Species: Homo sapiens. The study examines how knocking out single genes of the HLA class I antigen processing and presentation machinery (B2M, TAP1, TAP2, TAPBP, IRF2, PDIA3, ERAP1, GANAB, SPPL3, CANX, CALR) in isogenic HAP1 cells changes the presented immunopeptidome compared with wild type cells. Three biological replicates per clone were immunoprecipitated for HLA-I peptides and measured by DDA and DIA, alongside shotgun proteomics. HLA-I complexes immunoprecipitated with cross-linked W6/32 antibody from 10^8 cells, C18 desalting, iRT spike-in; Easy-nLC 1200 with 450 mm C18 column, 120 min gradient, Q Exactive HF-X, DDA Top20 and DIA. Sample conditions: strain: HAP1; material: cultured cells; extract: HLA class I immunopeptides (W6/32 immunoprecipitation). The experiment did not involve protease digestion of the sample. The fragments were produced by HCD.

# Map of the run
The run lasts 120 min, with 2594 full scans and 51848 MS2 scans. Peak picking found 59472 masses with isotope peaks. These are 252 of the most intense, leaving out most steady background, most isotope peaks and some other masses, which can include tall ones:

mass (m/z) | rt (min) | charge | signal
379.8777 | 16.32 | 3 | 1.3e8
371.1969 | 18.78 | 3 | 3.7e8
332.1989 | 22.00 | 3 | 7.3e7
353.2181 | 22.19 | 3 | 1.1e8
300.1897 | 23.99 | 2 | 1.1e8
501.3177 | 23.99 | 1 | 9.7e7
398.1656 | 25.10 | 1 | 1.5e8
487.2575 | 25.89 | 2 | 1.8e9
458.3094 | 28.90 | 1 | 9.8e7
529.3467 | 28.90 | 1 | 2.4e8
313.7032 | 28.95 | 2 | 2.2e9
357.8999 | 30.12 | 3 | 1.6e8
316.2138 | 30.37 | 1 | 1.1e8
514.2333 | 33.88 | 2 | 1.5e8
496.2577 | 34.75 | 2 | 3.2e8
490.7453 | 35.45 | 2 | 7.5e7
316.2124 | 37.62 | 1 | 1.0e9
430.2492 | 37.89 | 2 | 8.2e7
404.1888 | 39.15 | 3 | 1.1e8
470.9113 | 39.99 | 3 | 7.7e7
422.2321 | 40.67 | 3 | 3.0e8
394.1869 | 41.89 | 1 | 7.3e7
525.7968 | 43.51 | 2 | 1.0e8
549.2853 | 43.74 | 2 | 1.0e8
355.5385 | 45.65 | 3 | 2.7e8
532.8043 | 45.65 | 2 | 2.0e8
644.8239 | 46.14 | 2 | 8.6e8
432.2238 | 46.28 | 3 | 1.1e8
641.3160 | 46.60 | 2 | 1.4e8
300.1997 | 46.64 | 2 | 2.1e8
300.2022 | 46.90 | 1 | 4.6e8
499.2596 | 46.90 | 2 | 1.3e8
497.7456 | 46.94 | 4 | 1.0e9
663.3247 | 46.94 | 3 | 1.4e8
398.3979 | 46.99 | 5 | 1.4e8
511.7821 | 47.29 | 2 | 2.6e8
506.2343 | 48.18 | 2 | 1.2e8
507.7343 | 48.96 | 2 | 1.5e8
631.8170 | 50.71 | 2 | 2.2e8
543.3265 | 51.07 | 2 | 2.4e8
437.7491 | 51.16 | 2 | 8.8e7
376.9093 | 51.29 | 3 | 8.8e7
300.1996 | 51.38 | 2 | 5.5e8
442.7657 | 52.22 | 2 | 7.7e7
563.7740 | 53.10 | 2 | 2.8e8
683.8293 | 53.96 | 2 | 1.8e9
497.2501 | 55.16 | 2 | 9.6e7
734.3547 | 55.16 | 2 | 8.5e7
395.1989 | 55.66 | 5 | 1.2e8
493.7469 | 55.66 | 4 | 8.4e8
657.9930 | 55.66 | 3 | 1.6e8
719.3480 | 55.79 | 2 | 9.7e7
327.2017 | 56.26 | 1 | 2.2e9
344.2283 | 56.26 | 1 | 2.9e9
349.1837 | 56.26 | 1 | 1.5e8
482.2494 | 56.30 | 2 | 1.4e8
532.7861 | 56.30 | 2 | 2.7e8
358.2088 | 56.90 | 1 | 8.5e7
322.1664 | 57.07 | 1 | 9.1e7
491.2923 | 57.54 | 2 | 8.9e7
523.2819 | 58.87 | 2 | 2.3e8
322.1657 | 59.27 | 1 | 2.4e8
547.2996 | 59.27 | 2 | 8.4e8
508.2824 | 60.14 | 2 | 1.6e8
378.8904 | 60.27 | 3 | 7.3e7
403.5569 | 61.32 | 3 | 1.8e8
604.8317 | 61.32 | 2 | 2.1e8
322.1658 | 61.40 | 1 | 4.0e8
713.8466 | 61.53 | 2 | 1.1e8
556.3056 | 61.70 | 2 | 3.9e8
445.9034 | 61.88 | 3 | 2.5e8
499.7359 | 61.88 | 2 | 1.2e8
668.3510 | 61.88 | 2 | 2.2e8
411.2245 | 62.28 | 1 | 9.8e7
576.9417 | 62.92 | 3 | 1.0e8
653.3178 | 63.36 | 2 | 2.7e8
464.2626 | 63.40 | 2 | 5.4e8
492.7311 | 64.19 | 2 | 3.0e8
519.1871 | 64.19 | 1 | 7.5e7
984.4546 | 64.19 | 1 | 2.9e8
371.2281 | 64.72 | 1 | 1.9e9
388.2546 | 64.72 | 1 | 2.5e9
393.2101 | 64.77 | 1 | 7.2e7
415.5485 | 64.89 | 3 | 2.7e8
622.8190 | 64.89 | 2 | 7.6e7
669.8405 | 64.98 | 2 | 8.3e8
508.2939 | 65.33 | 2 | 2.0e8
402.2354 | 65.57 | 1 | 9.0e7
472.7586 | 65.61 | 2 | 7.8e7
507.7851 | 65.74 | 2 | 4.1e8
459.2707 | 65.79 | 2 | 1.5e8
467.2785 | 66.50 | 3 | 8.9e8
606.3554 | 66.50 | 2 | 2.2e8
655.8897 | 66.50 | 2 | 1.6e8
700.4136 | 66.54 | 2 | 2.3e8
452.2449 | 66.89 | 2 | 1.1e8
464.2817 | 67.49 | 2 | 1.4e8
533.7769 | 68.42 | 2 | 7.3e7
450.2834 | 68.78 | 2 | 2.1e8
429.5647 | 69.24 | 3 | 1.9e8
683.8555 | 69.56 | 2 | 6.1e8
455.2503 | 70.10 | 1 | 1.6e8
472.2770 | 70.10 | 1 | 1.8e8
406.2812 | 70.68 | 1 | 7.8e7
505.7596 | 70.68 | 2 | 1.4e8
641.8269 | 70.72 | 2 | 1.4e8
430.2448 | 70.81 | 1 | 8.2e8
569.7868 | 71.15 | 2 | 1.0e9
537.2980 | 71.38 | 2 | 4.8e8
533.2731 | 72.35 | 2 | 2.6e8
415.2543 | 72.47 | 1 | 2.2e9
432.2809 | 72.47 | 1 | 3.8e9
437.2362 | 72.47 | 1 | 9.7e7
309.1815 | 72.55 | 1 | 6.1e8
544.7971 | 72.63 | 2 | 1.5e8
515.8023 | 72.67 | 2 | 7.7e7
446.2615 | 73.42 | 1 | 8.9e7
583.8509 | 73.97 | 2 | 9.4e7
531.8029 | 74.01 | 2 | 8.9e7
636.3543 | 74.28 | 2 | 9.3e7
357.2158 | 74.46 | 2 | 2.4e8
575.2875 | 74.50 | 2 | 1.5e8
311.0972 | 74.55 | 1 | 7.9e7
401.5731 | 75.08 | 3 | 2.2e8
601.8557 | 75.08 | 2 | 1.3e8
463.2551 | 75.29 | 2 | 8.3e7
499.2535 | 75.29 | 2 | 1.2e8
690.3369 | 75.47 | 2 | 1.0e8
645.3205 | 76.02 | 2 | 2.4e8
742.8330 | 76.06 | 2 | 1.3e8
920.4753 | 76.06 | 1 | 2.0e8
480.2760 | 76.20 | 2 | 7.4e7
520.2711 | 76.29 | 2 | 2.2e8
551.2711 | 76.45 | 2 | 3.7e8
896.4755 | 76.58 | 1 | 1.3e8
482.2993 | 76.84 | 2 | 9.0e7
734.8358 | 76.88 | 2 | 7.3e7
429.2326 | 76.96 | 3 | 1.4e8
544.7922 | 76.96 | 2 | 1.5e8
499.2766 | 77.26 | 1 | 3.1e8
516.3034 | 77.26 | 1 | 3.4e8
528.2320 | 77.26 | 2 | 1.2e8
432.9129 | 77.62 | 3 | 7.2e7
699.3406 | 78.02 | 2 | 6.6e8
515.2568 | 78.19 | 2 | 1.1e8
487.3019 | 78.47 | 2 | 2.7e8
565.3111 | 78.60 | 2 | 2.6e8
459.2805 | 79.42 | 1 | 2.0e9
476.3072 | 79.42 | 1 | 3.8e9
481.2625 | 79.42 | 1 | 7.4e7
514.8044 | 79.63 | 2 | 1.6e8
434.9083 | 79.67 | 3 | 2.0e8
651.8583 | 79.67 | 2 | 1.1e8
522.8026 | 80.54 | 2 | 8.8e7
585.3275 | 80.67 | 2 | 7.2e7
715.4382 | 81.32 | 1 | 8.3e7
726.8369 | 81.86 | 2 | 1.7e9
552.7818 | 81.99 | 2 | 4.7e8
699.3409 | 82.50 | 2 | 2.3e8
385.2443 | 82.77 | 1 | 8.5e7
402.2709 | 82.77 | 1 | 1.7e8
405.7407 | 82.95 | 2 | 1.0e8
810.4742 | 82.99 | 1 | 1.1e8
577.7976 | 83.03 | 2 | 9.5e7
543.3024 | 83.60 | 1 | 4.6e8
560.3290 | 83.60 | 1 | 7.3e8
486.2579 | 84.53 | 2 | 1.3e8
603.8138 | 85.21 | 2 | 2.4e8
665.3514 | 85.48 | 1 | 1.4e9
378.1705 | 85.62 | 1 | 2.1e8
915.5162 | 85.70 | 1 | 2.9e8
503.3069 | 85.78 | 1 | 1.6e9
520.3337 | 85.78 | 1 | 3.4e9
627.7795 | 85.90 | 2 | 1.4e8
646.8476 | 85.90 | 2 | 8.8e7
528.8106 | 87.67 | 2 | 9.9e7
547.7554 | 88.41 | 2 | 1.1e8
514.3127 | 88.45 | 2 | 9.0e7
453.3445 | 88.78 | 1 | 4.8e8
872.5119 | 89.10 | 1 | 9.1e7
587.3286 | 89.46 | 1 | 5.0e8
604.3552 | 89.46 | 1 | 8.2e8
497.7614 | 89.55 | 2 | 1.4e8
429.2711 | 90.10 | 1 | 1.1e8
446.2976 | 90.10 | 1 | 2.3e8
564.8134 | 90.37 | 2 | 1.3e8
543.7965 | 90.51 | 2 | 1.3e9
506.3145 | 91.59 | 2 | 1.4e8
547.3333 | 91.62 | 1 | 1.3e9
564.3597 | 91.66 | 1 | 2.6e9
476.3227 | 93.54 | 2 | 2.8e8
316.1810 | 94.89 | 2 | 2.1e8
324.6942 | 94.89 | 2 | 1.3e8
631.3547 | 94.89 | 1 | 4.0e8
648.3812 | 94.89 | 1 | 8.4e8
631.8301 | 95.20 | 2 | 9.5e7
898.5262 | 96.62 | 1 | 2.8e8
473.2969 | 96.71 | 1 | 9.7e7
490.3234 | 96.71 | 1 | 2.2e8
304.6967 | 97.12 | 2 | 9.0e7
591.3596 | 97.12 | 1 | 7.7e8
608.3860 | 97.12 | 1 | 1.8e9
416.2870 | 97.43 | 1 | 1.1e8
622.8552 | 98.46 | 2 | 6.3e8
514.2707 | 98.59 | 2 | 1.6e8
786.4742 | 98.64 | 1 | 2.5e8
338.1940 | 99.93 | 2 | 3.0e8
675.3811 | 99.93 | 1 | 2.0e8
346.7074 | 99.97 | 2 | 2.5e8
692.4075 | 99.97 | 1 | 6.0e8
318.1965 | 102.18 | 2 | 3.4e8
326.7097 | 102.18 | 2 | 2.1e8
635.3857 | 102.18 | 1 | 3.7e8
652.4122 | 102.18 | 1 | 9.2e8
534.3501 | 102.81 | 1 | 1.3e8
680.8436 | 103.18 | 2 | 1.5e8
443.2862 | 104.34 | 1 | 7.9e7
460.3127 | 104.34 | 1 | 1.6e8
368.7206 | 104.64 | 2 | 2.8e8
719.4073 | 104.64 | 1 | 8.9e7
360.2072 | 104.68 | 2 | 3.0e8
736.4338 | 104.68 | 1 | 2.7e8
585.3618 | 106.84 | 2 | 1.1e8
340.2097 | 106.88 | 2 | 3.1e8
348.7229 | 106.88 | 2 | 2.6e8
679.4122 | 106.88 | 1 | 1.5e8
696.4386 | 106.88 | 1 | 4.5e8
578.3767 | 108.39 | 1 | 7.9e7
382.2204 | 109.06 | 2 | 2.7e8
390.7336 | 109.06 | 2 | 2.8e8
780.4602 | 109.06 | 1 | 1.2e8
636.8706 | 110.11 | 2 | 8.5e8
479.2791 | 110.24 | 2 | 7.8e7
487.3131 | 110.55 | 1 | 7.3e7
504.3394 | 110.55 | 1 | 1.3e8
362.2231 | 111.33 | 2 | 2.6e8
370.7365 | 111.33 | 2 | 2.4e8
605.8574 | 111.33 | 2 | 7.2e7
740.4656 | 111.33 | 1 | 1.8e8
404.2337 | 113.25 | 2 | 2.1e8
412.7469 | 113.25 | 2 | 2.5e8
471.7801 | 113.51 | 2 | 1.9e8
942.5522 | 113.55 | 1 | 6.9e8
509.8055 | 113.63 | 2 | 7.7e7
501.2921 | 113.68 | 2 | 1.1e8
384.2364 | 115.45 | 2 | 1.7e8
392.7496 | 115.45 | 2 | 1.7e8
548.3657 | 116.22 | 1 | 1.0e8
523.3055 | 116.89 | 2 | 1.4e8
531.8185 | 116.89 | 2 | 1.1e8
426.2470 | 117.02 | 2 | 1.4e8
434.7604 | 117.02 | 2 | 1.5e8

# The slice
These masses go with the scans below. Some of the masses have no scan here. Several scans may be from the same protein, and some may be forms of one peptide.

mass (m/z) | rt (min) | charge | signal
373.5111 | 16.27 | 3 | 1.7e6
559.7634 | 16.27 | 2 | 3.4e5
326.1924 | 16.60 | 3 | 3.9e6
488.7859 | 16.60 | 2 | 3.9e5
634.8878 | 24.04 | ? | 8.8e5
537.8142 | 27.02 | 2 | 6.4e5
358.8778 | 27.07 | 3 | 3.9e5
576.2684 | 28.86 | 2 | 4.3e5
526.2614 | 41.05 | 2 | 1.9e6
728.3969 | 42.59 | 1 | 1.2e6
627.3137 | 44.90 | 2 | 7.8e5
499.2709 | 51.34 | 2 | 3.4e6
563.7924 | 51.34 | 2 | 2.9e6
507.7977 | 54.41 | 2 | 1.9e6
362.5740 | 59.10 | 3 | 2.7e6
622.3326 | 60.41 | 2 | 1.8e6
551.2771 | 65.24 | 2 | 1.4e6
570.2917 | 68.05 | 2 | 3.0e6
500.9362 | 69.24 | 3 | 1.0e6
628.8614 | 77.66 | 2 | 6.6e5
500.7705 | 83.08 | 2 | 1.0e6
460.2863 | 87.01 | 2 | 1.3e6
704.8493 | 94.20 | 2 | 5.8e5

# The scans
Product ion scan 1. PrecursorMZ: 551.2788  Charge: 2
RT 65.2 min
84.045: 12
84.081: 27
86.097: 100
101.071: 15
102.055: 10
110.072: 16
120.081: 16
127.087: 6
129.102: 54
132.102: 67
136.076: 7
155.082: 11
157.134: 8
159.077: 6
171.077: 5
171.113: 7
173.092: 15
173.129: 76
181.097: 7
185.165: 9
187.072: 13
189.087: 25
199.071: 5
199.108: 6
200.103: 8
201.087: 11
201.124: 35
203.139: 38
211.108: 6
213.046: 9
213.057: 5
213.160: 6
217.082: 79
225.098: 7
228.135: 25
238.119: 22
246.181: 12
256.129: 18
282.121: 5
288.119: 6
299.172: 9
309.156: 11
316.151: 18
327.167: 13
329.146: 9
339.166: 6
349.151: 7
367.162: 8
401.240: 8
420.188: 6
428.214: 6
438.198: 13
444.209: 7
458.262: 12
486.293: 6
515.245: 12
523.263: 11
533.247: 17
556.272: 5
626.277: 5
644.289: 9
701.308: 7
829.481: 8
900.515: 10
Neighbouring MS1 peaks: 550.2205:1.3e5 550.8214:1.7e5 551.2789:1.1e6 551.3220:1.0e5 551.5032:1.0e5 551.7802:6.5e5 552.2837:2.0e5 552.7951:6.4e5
Interpreted peaks: 132.102 (y1 +L) | 203.139 (y2 +A) | 401.240 (y4 +PT) | 458.262 (y5 +G) | 217.082 (b2 +SE) | 316.151 (b3 +V) | 444.209 (b4 +Q) | 515.245 (b5 +A) | 644.289 (b6 +E) | 701.308 (b7 +G) | 199.071 (b2-H2O) | 626.277 (b6-H2O) | 189.087 (a2) | 238.119 (int GPT-H2O) | 256.129 (int GPT) | 299.172 (int VQA) | 327.167 (int GPTA) | 329.146 (int QAE) | 428.214 (int EVQA) | 84.045 (Imm-E-H2O) | 86.097 (Imm-L/I) | 101.071 (Imm-Q) | 102.055 (Imm-E)
Leading candidate: SEVQAEGPTAL - 0.99

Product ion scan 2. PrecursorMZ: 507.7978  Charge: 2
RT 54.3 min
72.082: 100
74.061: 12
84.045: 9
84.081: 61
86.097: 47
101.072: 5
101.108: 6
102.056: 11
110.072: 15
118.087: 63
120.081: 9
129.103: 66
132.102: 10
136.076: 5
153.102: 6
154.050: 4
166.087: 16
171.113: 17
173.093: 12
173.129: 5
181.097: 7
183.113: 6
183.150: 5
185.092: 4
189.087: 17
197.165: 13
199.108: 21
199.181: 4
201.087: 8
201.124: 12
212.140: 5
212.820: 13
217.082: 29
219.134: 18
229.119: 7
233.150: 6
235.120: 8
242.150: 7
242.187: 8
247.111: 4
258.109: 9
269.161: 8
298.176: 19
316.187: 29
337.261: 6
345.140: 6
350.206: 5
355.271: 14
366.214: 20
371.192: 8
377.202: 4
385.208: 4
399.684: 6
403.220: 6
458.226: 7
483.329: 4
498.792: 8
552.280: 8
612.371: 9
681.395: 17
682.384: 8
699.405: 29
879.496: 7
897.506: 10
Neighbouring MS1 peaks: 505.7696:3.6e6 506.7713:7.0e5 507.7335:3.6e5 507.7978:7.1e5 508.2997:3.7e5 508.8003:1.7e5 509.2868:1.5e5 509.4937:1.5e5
Interpreted peaks: 118.087 (y1 +V) | 219.134 (y2 +T) | 316.187 (y3 +P) | 403.220 (y4 +S) | 242.187 (b2 +KL) | 355.271 (b3 +I) | 483.329 (b4 +Q) | 612.371 (b5 +E) | 699.405 (b6 +S) | 350.206 (b6²⁺) | 897.506 (b8 +PT) | 201.124 (y2-H2O) | 298.176 (y3-H2O) | 385.208 (y4-H2O) | 337.261 (b3-H2O) | 681.395 (b6-H2O) | 682.384 (b6-NH3) | 879.496 (b8-H2O) | 101.108 (a1) | 498.792 (prec-H2O²⁺) | 171.113 (int PT-CO) | 181.097 (int PT-H2O) | 185.092 (int SP) | 189.087 (int ES-CO) | 199.108 (int PT) | 217.082 (int ES) | 242.150 (int IQ) | 258.109 (int QE) | 345.140 (int QES) | 371.192 (int IQE) | 458.226 (int IQES) | 72.082 (Imm-V) | 74.061 (Imm-T) | 84.045 (Imm-E-H2O) | 84.081 (Imm-K-NH3) | 86.097 (Imm-L/I) | 101.072 (Imm-Q) | 102.056 (Imm-E)
Leading candidate: KLIQESPTV - 0.99

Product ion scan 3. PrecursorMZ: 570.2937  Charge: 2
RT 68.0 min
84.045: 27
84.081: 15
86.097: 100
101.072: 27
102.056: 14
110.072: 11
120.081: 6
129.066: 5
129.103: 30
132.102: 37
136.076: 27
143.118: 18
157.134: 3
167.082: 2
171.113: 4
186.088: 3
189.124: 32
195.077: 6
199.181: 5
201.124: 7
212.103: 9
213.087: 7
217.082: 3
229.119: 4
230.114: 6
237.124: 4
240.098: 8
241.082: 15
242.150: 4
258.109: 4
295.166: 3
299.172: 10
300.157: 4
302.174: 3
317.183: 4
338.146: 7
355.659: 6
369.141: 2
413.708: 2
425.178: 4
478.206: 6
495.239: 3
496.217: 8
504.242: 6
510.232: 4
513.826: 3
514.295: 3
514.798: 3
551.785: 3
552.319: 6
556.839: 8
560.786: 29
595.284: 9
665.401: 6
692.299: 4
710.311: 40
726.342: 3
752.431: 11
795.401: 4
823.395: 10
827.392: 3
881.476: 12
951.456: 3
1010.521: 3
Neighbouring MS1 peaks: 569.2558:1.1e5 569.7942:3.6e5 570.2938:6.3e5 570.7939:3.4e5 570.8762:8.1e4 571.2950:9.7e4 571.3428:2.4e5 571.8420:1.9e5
Interpreted peaks: 132.102 (y1 +L) | 189.124 (y2 +G) | 317.183 (y3 +Q) | 338.146 (b3 +AEH) | 425.178 (b4 +S) | 496.217 (b5 +A) | 595.284 (b6 +V) | 710.311 (b7 +D) | 355.659 (b7²⁺) | 823.395 (b8 +I) | 951.456 (b9 +Q) | 171.113 (y2-H2O) | 299.172 (y3-H2O) | 300.157 (y3-NH3) | 478.206 (b5-H2O) | 692.299 (b7-H2O) | 795.401 (a8) | 186.088 (int QG) | 201.124 (int DI-CO) | 229.119 (int DI) | 242.150 (int IQ) | 84.045 (Imm-E-H2O) | 86.097 (Imm-L/I) | 101.072 (Imm-Q) | 102.056 (Imm-E) | 110.072 (Imm-H)
Leading candidate: AEHSAVDIQGL - 0.99

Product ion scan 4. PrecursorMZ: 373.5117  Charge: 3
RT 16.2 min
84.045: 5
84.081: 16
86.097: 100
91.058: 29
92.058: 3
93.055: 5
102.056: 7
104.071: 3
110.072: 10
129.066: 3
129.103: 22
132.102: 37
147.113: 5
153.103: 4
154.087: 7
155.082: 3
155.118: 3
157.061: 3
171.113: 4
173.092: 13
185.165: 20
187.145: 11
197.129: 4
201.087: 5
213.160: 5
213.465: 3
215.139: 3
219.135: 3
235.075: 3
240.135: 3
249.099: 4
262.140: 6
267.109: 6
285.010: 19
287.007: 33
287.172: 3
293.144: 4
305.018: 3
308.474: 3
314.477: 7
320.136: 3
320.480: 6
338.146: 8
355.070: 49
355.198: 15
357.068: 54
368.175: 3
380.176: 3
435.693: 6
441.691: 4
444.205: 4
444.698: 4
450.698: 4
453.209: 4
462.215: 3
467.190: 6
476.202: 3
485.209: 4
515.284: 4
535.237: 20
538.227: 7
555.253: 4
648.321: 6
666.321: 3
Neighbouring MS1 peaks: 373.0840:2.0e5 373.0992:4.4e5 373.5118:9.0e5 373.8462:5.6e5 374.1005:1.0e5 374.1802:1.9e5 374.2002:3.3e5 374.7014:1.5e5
Interpreted peaks: 132.102 (y1 +L) | 219.135 (y2 +S) | 201.087 (b2 +AE) | 338.146 (b3 +H) | 467.190 (b4 +E) | 538.227 (b5 +A) | 666.321 (b6 +K) | 450.698 (b8²⁺ +M(+15.99)S) | 320.136 (b3-H2O) | 441.691 (b8-H2O²⁺) | 485.209 (b9-H2O²⁺) | 173.092 (a2) | 84.045 (Imm-E-H2O) | 84.081 (Imm-K-NH3) | 86.097 (Imm-L/I) | 102.056 (Imm-E) | 110.072 (Imm-H)
Leading candidate: AEHEAKM(+15.99)SSL - 0.99

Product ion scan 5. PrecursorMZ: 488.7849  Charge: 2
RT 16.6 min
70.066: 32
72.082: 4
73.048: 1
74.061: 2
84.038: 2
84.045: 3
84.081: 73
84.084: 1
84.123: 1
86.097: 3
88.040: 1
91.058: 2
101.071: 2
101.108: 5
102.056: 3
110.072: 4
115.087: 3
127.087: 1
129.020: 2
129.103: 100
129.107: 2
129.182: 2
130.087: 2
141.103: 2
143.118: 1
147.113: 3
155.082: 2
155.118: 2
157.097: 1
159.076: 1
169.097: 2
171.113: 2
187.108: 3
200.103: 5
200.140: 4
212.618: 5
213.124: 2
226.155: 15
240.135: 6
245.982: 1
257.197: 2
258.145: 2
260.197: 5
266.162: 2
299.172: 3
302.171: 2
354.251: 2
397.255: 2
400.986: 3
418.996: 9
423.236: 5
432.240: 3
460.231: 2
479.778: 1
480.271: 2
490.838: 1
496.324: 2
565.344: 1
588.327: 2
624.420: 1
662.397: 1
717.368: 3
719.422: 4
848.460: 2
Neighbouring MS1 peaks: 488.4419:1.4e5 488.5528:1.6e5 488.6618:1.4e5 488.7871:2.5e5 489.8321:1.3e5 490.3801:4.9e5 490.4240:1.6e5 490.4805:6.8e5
Interpreted peaks: 260.197 (y2 +KL) | 397.255 (y3 +H) | 565.344 (y5 +PA) | 662.397 (y6 +P) | 719.422 (y7 +G) | 848.460 (y8 +E) | 258.145 (b2 +KE) | 717.368 (b7) | 423.236 (b8²⁺ +K) | 240.135 (b2-H2O) | 101.108 (a1) | 479.778 (prec-H2O²⁺) | 480.271 (prec-NH3²⁺) | 70.066 (Imm-P) | 84.045 (Imm-E-H2O) | 84.081 (Imm-K-NH3) | 86.097 (Imm-L/I) | 102.056 (Imm-E) | 110.072 (Imm-H)
Leading candidate: KEGPPAHKL - 0.98

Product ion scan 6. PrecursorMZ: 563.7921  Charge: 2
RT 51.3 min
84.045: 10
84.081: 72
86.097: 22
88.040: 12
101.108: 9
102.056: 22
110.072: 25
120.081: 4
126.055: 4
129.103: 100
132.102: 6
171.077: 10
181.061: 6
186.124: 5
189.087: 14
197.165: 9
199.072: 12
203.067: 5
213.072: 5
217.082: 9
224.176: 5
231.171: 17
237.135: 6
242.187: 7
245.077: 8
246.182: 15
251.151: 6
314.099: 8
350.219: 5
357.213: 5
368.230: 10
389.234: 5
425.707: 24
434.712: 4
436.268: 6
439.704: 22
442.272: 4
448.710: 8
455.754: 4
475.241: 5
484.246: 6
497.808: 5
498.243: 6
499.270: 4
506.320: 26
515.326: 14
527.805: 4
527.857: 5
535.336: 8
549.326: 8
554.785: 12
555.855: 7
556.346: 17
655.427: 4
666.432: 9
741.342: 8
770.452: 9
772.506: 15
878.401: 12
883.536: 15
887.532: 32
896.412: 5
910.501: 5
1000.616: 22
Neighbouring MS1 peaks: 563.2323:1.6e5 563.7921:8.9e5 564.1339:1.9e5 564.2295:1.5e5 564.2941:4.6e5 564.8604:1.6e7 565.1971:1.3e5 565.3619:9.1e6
Interpreted peaks: 132.102 (y1 +L) | 231.171 (y2 +V) | 368.230 (y3 +H) | 666.432 (y6 +GKL) | 910.501 (y8 +DE) | 455.754 (y8²⁺) | 499.270 (y9²⁺ +S) | 217.082 (b2 +ES) | 896.412 (b8) | 448.710 (b8²⁺) | 498.243 (b9²⁺ +V) | 350.219 (y3-H2O) | 389.234 (y7-H2O²⁺) | 199.072 (b2-H2O) | 314.099 (b3-H2O) | 741.342 (b7-H2O) | 878.401 (b8-H2O) | 439.704 (b8-H2O²⁺) | 102.056 (a1) | 189.087 (a2) | 554.785 (prec-H2O²⁺) | 436.268 (int GKLH) | 84.045 (Imm-E-H2O) | 84.081 (Imm-K-NH3) | 86.097 (Imm-L/I) | 88.040 (Imm-D) | 101.108 (Imm-K) | 110.072 (Imm-H)
Leading candidate: ESDEGKLHVL - 0.99

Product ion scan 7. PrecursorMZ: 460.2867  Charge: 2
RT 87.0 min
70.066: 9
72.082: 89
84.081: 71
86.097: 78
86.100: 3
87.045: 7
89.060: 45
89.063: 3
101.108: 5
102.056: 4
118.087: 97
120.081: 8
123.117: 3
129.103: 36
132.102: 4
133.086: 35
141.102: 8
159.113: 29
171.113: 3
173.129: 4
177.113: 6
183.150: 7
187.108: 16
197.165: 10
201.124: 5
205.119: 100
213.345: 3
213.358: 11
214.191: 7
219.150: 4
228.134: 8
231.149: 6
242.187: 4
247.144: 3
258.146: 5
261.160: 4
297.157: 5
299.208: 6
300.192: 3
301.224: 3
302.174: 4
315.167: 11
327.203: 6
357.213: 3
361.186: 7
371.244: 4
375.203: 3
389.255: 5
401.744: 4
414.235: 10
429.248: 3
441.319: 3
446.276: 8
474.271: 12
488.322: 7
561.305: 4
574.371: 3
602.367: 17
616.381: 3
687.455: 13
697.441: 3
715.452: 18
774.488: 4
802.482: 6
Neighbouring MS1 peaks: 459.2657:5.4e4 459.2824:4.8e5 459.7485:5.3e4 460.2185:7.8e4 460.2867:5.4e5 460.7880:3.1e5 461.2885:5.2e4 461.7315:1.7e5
Interpreted peaks: 118.087 (y1 +V) | 205.119 (y2 +S) | 242.187 (b2 +KI) | 389.255 (b3 +F) | 488.322 (b4 +V) | 602.367 (b6 +GG) | 715.452 (b7 +L) | 802.482 (b8 +S) | 401.744 (b8²⁺) | 187.108 (y2-H2O) | 300.192 (y3-H2O) | 357.213 (y4-H2O) | 414.235 (y5-H2O) | 371.244 (b3-H2O) | 697.441 (b7-H2O) | 101.108 (a1) | 214.191 (a2) | 574.371 (a6) | 687.455 (a7) | 774.488 (a8) | 171.113 (int GL) | 173.129 (int LS-CO) | 201.124 (int LS) | 219.150 (int FV-CO) | 228.134 (int GGL) | 247.144 (int FV) | 258.146 (int GLS) | 261.160 (int IF) | 315.167 (int GGLS) | 327.203 (int VGGL) | 361.186 (int FVGG) | 72.082 (Imm-V) | 84.081 (Imm-K-NH3) | 86.097 (Imm-L/I) | 120.081 (Imm-F)
Leading candidate: KIFVGGLSV - 0.99

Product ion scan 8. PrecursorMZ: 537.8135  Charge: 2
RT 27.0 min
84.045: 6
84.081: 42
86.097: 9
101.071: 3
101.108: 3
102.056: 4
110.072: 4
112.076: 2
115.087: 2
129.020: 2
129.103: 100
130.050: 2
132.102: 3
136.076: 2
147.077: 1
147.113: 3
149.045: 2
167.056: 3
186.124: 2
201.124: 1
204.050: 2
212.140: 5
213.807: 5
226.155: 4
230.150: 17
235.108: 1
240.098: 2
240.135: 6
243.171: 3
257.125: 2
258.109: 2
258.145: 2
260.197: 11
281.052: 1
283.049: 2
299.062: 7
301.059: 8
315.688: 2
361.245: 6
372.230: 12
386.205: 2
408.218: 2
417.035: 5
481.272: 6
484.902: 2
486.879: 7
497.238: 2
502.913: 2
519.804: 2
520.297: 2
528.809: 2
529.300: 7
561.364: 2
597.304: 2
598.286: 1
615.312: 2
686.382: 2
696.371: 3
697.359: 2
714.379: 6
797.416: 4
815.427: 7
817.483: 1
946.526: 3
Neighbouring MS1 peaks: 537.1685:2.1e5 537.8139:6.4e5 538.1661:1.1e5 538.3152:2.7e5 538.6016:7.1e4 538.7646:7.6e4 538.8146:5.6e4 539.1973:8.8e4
Interpreted peaks: 132.102 (y1 +L) | 260.197 (y2 +K) | 361.245 (y3 +T) | 561.364 (y5 +TV) | 817.483 (y7 +QQ) | 946.526 (y8 +E) | 258.145 (b2 +KE) | 386.205 (b3 +Q) | 615.312 (b5 +QT) | 714.379 (b6 +V) | 815.427 (b7 +T) | 408.218 (b7²⁺) | 243.171 (y2-NH3) | 240.135 (b2-H2O) | 497.238 (b4-NH3) | 597.304 (b5-H2O) | 598.286 (b5-NH3) | 696.371 (b6-H2O) | 697.359 (b6-NH3) | 797.416 (b7-H2O) | 101.108 (a1) | 230.150 (a2) | 686.382 (a6) | 528.809 (prec-H2O²⁺) | 529.300 (prec-NH3²⁺) | 84.045 (Imm-E-H2O) | 84.081 (Imm-K-NH3) | 86.097 (Imm-L/I) | 101.071 (Imm-Q) | 102.056 (Imm-E)
Leading candidate: KEQQTVTKL - 0.99

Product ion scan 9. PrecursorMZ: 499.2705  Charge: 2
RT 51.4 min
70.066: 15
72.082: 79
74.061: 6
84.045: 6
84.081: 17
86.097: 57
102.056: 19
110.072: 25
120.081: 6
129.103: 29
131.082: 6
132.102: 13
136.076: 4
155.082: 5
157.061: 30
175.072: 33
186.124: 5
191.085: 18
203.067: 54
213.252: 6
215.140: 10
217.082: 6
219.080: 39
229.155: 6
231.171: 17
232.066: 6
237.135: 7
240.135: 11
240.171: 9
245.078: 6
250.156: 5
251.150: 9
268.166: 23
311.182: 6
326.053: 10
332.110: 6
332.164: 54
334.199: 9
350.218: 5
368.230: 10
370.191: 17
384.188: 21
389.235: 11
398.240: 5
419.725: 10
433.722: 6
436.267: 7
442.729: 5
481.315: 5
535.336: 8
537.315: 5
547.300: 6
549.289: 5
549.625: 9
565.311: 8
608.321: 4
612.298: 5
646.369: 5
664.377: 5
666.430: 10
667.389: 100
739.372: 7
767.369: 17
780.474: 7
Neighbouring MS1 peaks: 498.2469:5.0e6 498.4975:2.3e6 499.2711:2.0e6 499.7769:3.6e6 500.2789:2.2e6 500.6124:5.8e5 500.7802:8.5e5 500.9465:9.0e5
Relative to scan 6, the neutral mass is about 129.04 Da lighter. Shared peaks include that scan's y1, y2, y3 and y6. Moved by the same mass, divided by the ion's charge: scan 6's b8 to 767.369 (b7 here), b8²⁺ to 384.188 (b7²⁺ here), b9²⁺ to 433.722 (b8²⁺ here).
Interpreted peaks: 132.102 (y1 +L) | 231.171 (y2 +V) | 368.230 (y3 +H) | 481.315 (y4 +L) | 666.430 (y6 +GK) | 398.240 (y7²⁺ +E) | 203.067 (b2 +SD) | 332.110 (b3 +E) | 767.369 (b7) | 384.188 (b7²⁺) | 433.722 (b8²⁺ +V) | 350.218 (y3-H2O) | 389.235 (y7-H2O²⁺) | 612.298 (b6-H2O) | 175.072 (a2) | 739.372 (a7) | 436.267 (int GKLH) | 72.082 (Imm-V) | 84.045 (Imm-E-H2O) | 84.081 (Imm-K-NH3) | 86.097 (Imm-L/I) | 102.056 (Imm-E) | 110.072 (Imm-H)
Leading candidate: SDEGKLHVL - 0.99

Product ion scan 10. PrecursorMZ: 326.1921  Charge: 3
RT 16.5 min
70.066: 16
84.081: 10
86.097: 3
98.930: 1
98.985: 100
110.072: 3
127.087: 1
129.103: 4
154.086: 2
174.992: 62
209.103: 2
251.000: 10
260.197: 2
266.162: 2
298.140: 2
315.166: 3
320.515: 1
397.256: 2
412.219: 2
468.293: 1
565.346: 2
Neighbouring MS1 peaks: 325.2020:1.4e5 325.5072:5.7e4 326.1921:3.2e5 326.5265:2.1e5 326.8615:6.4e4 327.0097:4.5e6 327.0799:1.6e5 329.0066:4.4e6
Same neutral mass as scan 5, in a different charge state and at about the same time. Recurring here: scan 5's y2, y3 and y5.
Interpreted peaks: 260.197 (y2 +KL) | 397.256 (y3 +H) | 468.293 (y4 +A) | 565.346 (y5 +P) | 315.166 (b3 +KEG) | 412.219 (b4 +P) | 298.140 (b3-NH3) | 320.515 (prec-NH3³⁺) | 70.066 (Imm-P) | 84.081 (Imm-K-NH3) | 86.097 (Imm-L/I) | 110.072 (Imm-H)
Leading candidate: KEGPPAHKL - 0.99

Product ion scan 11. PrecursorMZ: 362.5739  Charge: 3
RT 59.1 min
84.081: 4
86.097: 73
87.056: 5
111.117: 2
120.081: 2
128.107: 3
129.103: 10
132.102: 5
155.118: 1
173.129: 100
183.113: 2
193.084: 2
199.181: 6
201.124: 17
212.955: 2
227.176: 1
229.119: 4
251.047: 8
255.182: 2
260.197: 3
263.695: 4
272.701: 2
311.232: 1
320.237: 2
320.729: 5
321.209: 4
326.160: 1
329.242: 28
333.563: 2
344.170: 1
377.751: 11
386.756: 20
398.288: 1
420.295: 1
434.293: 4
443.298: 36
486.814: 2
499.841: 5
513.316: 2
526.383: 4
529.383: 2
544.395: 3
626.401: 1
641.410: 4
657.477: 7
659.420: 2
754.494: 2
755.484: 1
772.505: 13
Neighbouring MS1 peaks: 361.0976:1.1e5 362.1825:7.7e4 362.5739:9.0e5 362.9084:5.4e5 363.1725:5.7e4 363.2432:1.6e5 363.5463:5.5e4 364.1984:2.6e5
Interpreted peaks: 132.102 (y1 +L) | 260.197 (y2 +K) | 529.383 (y4 +RI) | 657.477 (y5 +K) | 329.242 (y5²⁺) | 772.505 (y6 +D) | 386.756 (y6²⁺) | 443.298 (y7²⁺ +I) | 499.841 (y8²⁺ +L) | 333.563 (y8³⁺) | 201.124 (b2 +SL) | 320.729 (y5-NH3²⁺) | 754.494 (y6-H2O) | 755.484 (y6-NH3) | 377.751 (y6-H2O²⁺) | 434.293 (y7-H2O²⁺) | 183.113 (b2-H2O) | 173.129 (a2) | 199.181 (int LI-CO) | 227.176 (int LI) | 229.119 (int ID) | 398.288 (int KRI) | 513.316 (int IDKR) | 526.383 (int KRIK) | 84.081 (Imm-K-NH3) | 86.097 (Imm-L/I)
Leading candidate: SLIDKRIKL - 0.99

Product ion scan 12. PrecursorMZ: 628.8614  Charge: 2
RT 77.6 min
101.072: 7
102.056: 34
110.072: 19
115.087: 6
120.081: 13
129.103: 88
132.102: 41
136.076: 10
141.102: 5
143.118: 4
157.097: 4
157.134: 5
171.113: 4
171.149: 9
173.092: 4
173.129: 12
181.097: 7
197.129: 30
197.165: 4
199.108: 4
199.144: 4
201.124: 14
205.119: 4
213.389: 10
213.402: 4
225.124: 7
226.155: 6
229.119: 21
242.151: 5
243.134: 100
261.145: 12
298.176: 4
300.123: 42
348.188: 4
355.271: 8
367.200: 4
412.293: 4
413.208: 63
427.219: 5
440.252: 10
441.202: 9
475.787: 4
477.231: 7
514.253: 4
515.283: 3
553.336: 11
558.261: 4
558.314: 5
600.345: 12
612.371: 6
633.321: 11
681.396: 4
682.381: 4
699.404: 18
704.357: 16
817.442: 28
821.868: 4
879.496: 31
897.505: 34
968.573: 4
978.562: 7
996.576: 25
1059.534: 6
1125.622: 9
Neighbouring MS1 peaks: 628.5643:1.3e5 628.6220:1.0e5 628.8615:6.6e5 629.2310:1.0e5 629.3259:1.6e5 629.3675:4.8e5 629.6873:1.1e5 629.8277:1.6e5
Compared with scan 2, the neutral mass is about 242.13 Da heavier. Shared peaks include scan 2's b3, b5, b6 and b8. Moved by the same mass: that scan's y3 to 558.314 (y5 here).
Interpreted peaks: 132.102 (y1 +L) | 261.145 (y2 +E) | 558.314 (y5 +PTV) | 355.271 (b3 +KLI) | 612.371 (b5 +QE) | 699.404 (b6 +S) | 897.505 (b8 +PT) | 996.576 (b9 +V) | 1125.622 (b10 +E) | 243.134 (y2-H2O) | 298.176 (b5-NH3²⁺) | 681.396 (b6-H2O) | 682.381 (b6-NH3) | 879.496 (b8-H2O) | 440.252 (b8-H2O²⁺) | 978.562 (b9-H2O) | 968.573 (a9) | 427.219 (int PTVE) | 101.072 (Imm-Q) | 102.056 (Imm-E)
Leading candidate: KLIQESPTVEL - 0.99

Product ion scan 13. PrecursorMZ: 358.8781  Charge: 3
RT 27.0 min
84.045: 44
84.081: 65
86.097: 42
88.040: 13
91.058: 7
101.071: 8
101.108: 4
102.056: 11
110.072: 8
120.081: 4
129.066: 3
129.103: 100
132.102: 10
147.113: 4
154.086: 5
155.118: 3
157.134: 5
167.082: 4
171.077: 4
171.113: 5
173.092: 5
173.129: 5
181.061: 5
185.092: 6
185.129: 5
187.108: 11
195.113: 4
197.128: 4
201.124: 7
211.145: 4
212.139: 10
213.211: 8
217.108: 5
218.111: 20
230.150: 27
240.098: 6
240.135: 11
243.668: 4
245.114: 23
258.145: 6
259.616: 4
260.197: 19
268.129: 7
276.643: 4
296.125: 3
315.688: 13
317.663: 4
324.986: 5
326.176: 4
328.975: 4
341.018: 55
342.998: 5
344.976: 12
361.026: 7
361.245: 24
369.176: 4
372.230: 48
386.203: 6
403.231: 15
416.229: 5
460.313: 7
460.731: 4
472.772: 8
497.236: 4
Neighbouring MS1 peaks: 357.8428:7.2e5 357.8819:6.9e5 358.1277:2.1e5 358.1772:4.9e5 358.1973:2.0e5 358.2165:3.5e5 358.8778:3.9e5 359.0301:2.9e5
Same neutral mass as scan 8, in a different charge state and at about the same time. Shared peaks include scan 8's b2, b3, y1, y2 and y3.
Interpreted peaks: 132.102 (y1 +L) | 260.197 (y2 +K) | 361.245 (y3 +T) | 460.313 (y4 +V) | 258.145 (b2 +KE) | 386.203 (b3 +Q) | 240.135 (b2-H2O) | 369.176 (b3-NH3) | 185.092 (b3-NH3²⁺) | 497.236 (b4-NH3) | 101.108 (a1) | 230.150 (a2) | 84.045 (Imm-E-H2O) | 84.081 (Imm-K-NH3) | 86.097 (Imm-L/I) | 101.071 (Imm-Q) | 102.056 (Imm-E)
Leading candidate: KEQQTVTKL - 0.99

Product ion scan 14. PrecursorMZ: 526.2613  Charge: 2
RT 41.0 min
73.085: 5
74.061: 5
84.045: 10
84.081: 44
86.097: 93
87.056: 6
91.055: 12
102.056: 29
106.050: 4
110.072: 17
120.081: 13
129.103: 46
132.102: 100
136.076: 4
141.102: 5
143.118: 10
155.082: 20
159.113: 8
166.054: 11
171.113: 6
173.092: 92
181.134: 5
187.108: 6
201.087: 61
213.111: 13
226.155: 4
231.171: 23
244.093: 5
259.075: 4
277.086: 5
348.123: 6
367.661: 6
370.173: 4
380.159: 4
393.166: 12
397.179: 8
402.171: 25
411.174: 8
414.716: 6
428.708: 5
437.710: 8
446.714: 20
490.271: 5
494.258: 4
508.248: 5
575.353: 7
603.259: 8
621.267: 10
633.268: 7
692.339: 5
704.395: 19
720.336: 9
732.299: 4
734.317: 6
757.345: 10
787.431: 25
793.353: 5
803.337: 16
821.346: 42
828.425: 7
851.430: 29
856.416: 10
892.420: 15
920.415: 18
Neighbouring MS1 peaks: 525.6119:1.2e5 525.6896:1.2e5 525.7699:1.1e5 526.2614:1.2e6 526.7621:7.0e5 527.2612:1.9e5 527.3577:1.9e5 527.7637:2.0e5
Interpreted peaks: 132.102 (y1 +L) | 231.171 (y2 +V) | 575.353 (y5 +RTS) | 704.395 (y6 +E) | 851.430 (y7 +M(+15.99)) | 201.087 (b2 +AE) | 348.123 (b3 +M(+15.99)) | 633.268 (b5 +ER) | 734.317 (b6 +T) | 367.661 (b6²⁺) | 821.346 (b7 +S) | 411.174 (b7²⁺) | 920.415 (b8 +V) | 787.431 (y7-CH4SO) | 757.345 (b7-CH4SO) | 803.337 (b7-H2O) | 402.171 (b7-H2O²⁺) | 856.416 (b8-CH4SO) | 173.092 (a2) | 793.353 (a7) | 892.420 (a8) | 494.258 (prec-CH4SO²⁺) | 159.113 (int SV-CO) | 187.108 (int SV) | 259.075 (int EM(+15.99)-H2O) | 277.086 (int EM(+15.99)) | 74.061 (Imm-T) | 84.045 (Imm-E-H2O) | 86.097 (Imm-L/I) | 102.056 (Imm-E)
Leading candidate: AEM(+15.99)ERTSVL - 0.99

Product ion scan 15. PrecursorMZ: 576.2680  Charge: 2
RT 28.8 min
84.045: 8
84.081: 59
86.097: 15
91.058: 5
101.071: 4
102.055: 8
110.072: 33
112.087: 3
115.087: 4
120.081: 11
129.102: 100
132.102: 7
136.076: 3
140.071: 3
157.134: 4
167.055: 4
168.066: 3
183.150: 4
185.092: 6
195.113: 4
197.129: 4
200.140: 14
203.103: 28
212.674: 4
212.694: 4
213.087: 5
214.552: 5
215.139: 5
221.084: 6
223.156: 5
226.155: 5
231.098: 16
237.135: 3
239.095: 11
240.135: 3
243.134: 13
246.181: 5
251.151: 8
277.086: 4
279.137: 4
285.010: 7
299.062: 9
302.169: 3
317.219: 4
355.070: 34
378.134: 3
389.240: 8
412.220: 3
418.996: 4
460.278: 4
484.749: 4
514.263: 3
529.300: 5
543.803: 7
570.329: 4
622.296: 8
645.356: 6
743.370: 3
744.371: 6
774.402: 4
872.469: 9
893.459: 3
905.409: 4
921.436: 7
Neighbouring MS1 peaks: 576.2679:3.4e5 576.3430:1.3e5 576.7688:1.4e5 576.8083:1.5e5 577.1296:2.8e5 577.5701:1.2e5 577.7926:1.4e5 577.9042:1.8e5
Interpreted peaks: 132.102 (y1 +L) | 389.240 (y3 +KE) | 460.278 (y4 +A) | 645.356 (y6 +GQ) | 774.402 (y7 +E) | 921.436 (y8 +M(+15.99)) | 231.098 (b2 +TE) | 378.134 (b3 +M(+15.99)) | 243.134 (y2-H2O) | 570.329 (y5-H2O) | 213.087 (b2-H2O) | 203.103 (a2) | 84.045 (Imm-E-H2O) | 84.081 (Imm-K-NH3) | 86.097 (Imm-L/I) | 101.071 (Imm-Q) | 102.055 (Imm-E)
Leading candidate: TEM(+15.99)EGQAKEL - 0.99

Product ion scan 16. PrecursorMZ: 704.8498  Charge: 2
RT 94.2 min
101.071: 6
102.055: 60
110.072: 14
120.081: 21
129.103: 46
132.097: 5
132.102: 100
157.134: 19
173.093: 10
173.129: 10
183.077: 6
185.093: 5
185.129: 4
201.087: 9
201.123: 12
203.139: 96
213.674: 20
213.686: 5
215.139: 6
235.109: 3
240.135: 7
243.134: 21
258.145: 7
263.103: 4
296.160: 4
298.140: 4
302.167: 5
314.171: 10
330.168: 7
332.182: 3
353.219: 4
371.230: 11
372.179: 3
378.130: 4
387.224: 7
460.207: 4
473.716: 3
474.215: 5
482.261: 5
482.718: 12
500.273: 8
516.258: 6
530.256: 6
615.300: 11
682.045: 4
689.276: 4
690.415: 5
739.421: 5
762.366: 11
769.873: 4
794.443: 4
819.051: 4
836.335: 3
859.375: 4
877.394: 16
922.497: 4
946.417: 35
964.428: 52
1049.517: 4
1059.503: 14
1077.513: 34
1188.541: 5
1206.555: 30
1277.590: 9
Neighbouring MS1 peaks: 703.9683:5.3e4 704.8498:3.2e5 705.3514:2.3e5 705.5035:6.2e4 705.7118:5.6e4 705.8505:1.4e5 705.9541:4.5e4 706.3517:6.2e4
Interpreted peaks: 132.102 (y1 +L) | 203.139 (y2 +A) | 332.182 (y3 +E) | 258.145 (b2 +KE) | 371.230 (b3 +I) | 500.273 (b4 +E) | 615.300 (b5 +D) | 762.366 (b6 +F) | 877.394 (b7 +D) | 964.428 (b8 +S) | 482.718 (b8²⁺) | 1077.513 (b9 +L) | 1206.555 (b10 +E) | 1277.590 (b11 +A) | 185.129 (y2-H2O) | 314.171 (y3-H2O) | 240.135 (b2-H2O) | 353.219 (b3-H2O) | 482.261 (b4-H2O) | 946.417 (b8-H2O) | 473.716 (b8-H2O²⁺) | 1059.503 (b9-H2O) | 530.256 (b9-H2O²⁺) | 1188.541 (b10-H2O) | 1049.517 (a9) | 173.093 (int EA-CO) | 173.129 (int SL-CO) | 183.077 (int EA-H2O) | 201.087 (int EA) | 201.123 (int SL) | 215.139 (int EI-CO) | 235.109 (int DF-CO) | 243.134 (int EI) | 263.103 (int DF) | 330.168 (int SLE) | 372.179 (int EIE) | 378.130 (int DFD) | 102.055 (Imm-E) | 120.081 (Imm-F)
Leading candidate: KEIEDFDSLEAL - 0.99

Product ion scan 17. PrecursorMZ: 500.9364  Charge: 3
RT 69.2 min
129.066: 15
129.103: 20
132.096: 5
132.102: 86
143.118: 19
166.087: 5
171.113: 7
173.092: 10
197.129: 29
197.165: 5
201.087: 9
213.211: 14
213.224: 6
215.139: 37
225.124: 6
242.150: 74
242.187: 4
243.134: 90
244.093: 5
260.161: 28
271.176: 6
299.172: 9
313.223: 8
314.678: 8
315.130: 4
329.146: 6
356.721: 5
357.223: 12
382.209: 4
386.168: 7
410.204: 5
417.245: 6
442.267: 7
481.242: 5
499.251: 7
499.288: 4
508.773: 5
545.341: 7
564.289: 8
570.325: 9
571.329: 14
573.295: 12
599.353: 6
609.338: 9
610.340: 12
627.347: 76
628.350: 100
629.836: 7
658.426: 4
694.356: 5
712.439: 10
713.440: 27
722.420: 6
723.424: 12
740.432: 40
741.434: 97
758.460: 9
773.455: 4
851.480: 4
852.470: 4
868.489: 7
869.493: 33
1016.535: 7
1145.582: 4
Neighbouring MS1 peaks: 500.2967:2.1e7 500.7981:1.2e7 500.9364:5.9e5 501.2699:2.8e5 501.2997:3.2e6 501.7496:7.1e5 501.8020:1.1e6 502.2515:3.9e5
Interpreted peaks: 132.102 (y1 +L) | 417.245 (y3 +ER) | 545.341 (y4 +K) | 658.426 (y5 +L) | 773.455 (y6 +D) | 1016.535 (y8 +NE) | 508.773 (y8²⁺) | 1145.582 (y9 +E) | 573.295 (y9²⁺) | 629.836 (y10²⁺ +I) | 694.356 (y11²⁺ +E) | 243.134 (b2 +LE) | 271.176 (y2-NH3) | 564.289 (y9-H2O²⁺) | 225.124 (b2-H2O) | 215.139 (a2)
Leading candidate: LEIENEDLKERL - 0.99

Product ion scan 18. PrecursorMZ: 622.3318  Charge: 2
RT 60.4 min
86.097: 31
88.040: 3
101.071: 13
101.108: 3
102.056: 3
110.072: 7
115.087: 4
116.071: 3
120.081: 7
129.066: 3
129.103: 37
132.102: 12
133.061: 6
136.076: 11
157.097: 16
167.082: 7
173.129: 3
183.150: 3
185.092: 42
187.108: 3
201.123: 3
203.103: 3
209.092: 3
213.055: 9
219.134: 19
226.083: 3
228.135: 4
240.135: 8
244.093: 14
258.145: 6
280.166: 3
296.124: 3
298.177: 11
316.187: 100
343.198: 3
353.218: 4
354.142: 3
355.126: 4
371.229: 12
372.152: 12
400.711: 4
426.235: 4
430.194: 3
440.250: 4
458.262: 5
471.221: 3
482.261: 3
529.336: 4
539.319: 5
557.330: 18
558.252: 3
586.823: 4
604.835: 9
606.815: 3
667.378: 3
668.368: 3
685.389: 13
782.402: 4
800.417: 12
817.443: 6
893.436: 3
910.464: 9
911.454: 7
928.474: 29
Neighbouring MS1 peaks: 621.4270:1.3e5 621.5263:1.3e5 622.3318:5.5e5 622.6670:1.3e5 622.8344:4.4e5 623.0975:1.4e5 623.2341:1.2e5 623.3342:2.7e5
Interpreted peaks: 132.102 (y1 +L) | 219.134 (y2 +S) | 316.187 (y3 +P) | 258.145 (b2 +KE) | 371.229 (b3 +L) | 458.262 (b4 +S) | 557.330 (b5 +V) | 685.389 (b6 +Q) | 343.198 (b6²⁺) | 800.417 (b7 +D) | 400.711 (b7²⁺) | 928.474 (b8 +Q) | 201.123 (y2-H2O) | 298.177 (y3-H2O) | 426.235 (y4-H2O) | 240.135 (b2-H2O) | 353.218 (b3-H2O) | 440.250 (b4-H2O) | 539.319 (b5-H2O) | 667.378 (b6-H2O) | 668.368 (b6-NH3) | 782.402 (b7-H2O) | 910.464 (b8-H2O) | 911.454 (b8-NH3) | 101.108 (a1) | 529.336 (a5) | 157.097 (int PS-CO) | 167.082 (int PS-H2O) | 185.092 (int PS) | 187.108 (int SV) | 228.135 (int VQ) | 244.093 (int QD) | 372.152 (int QDQ) | 430.194 (int SVQD) | 471.221 (int VQDQ) | 86.097 (Imm-L/I) | 88.040 (Imm-D) | 101.071 (Imm-Q) | 102.056 (Imm-E)
Leading candidate: KELSVQDQPSL - 0.99

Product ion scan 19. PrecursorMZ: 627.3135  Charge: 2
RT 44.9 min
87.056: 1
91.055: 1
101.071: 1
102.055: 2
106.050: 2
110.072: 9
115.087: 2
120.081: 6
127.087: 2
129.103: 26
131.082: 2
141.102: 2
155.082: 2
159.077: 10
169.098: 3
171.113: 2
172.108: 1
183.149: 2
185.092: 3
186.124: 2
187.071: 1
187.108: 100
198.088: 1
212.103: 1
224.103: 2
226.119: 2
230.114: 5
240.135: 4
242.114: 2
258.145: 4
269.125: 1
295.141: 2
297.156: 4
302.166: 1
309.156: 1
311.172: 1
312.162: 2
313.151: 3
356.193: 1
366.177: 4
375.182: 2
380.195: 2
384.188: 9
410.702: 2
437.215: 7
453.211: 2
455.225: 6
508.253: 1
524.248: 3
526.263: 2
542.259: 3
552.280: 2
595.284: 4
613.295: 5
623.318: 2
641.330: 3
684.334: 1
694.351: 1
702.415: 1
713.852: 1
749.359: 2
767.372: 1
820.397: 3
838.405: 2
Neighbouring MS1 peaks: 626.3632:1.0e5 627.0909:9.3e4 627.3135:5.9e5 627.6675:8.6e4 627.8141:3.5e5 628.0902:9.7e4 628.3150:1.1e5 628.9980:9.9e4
Interpreted peaks: 187.108 (y2 +PA) | 258.145 (y3 +A) | 641.330 (y8) | 159.077 (b2 +SA) | 230.114 (b3 +A) | 384.188 (b5 +PG) | 542.259 (b7 +SA) | 613.295 (b8 +A) | 169.098 (y2-H2O) | 240.135 (y3-H2O) | 455.225 (y6-H2O) | 526.263 (y7-H2O) | 623.318 (y8-H2O) | 694.351 (y9-H2O) | 212.103 (b3-H2O) | 309.156 (b4-H2O) | 366.177 (b5-H2O) | 453.211 (b6-H2O) | 524.248 (b7-H2O) | 595.284 (b8-H2O) | 131.082 (a2) | 356.193 (a5) | 127.087 (int PG-CO) | 155.082 (int PG) | 224.103 (int PGS-H2O) | 226.119 (int APG) | 242.114 (int PGS) | 297.156 (int AAPG) | 311.172 (int AAPA) | 313.151 (int APGS)
Leading candidate: SAAPGSAAPAAGSAPA - 0.90

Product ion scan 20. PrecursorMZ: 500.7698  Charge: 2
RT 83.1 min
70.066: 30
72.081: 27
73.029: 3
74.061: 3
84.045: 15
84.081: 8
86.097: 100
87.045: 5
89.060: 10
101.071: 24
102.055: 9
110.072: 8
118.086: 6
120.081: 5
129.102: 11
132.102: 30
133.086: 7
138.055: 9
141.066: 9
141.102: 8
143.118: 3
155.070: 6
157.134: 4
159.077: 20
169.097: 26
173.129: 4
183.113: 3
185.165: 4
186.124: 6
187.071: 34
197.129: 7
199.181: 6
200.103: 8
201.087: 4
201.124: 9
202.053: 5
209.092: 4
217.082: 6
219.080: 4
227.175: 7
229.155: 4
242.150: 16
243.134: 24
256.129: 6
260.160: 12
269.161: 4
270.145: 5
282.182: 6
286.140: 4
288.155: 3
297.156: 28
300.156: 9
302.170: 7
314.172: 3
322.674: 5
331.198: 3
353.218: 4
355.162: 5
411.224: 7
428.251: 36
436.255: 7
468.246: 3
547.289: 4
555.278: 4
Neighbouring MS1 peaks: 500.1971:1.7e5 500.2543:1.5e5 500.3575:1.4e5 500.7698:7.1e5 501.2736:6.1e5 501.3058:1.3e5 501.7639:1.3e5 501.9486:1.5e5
Interpreted peaks: 132.102 (y1 +L) | 260.160 (y2 +Q) | 331.198 (y3 +A) | 428.251 (y4 +P) | 187.071 (b2 +GE) | 300.156 (b3 +L) | 242.150 (y2-H2O) | 243.134 (y2-NH3) | 314.172 (y3-NH3) | 411.224 (y4-NH3) | 555.278 (b6-H2O) | 159.077 (a2) | 141.102 (int PA-CO) | 169.097 (int PA) | 173.129 (int LS-CO) | 183.113 (int LS-H2O) | 197.129 (int VP) | 200.103 (int AQ) | 201.124 (int LS) | 270.145 (int LSS-H2O) | 288.155 (int LSS) | 297.156 (int PAQ) | 70.066 (Imm-P) | 72.081 (Imm-V) | 84.045 (Imm-E-H2O) | 86.097 (Imm-L/I) | 101.071 (Imm-Q) | 102.055 (Imm-E)
Leading candidate: GELSSVPAQL - 0.95

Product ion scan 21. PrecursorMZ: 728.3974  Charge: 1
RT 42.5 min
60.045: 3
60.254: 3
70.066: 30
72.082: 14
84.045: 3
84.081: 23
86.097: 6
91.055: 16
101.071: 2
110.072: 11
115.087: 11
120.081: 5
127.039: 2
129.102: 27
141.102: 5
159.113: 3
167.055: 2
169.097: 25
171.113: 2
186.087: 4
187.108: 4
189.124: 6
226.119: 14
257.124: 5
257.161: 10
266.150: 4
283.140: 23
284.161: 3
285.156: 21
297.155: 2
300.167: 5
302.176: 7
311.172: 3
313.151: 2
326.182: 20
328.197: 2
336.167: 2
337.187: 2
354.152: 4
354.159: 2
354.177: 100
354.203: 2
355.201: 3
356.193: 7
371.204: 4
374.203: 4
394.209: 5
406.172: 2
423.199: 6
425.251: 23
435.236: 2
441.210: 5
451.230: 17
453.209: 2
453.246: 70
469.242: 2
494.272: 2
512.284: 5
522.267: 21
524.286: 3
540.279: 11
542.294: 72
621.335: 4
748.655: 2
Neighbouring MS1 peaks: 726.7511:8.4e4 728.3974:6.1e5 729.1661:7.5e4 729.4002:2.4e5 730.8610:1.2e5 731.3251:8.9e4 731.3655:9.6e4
Interpreted peaks: 189.124 (y2 +VA) | 374.203 (y5 +GGA) | 542.294 (y7 +PA) | 187.108 (b2 +SV) | 284.161 (b3 +P) | 355.201 (b4 +A) | 469.242 (b6 +GG) | 540.279 (b7 +A) | 171.113 (y2-H2O) | 337.187 (b4-H2O) | 394.209 (b5-H2O) | 451.230 (b6-H2O) | 522.267 (b7-H2O) | 621.335 (b8-H2O) | 60.045 (a1) | 159.113 (a2) | 512.284 (a7) | 186.087 (int AGG) | 226.119 (int PAG) | 257.124 (int AGGA) | 283.140 (int PAGG) | 285.156 (int GGAV) | 354.177 (int PAGGA) | 453.246 (int PAGGAV) | 70.066 (Imm-P) | 72.082 (Imm-V)
Leading candidate: SVPAGGAVA - 0.99

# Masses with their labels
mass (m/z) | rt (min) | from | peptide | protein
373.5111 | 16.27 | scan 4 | AEHEAKM(+15.99)SSL | UACA
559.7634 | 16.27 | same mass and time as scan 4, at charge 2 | AEHEAKM(+15.99)SSL | UACA
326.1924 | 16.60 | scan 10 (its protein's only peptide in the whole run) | KEGPPAHKL | ERCC6L2 (rests on one peptide)
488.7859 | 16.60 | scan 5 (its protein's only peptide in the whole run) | KEGPPAHKL | ERCC6L2 (rests on one peptide)
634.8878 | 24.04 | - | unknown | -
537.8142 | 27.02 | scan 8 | KEQQTVTKL | UACA
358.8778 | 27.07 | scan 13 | KEQQTVTKL | UACA
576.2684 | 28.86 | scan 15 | TEM(+15.99)EGQAKEL | UACA
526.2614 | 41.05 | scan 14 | AEM(+15.99)ERTSVL | CEP57
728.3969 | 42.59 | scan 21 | SVPAGGAVA | RPLP2
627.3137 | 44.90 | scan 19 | SAAPGSAAPAAGSAPA | RPLP2
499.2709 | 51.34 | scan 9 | SDEGKLHVL | NCBP1
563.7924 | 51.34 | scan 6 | ESDEGKLHVL | NCBP1
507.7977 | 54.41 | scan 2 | KLIQESPTV | CEP57
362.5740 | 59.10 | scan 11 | SLIDKRIKL | TCP11L2
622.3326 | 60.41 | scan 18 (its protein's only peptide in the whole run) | KELSVQDQPSL | CNOT4 (rests on one peptide)
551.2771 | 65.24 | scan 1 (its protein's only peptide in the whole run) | SEVQAEGPTAL | PPP1R26 (rests on one peptide)
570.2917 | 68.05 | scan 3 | AEHSAVDIQGL | TCP11L2
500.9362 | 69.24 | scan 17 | LEIENEDLKERL | UACA
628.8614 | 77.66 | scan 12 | KLIQESPTVEL | CEP57
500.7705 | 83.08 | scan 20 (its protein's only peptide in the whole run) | GELSSVPAQL | IGSF8 (rests on one peptide)
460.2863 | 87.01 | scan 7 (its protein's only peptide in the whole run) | KIFVGGLSV | MSI1 (rests on one peptide)
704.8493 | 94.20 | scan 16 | KEIEDFDSLEAL | RANGAP1

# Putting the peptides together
- Scans 2, 12 and 14: 3 peptides of Centrosomal protein of 57 kDa (CEP57, Q86XR8). These scans cover residues 157-165 and 383-393 of its 500 residues.
- Scans 3 and 11: 2 peptides of T-complex protein 11-like protein 2 (TCP11L2, Q8N4U5). These scans cover residues 168-178 and 436-444 of its 519 residues.
- Scans 4, 8, 13, 15 and 17: 4 peptides of Uveal autoantigen with coiled-coil domains and ankyrin repeats (UACA, Q9BZF9). These scans cover residues 299-310, 610-619, 926-935 and 1144-1152 of its 1416 residues.
- Scans 6 and 9: 2 peptides of Nuclear cap-binding protein subunit 1 (NCBP1, Q09161). These scans cover residues 578-587 of its 790 residues.
- Scans 19 and 21: 2 peptides of Large ribosomal subunit protein P2 (RPLP2, P05387). These scans cover residues 64-72 and 74-89 of its 115 residues.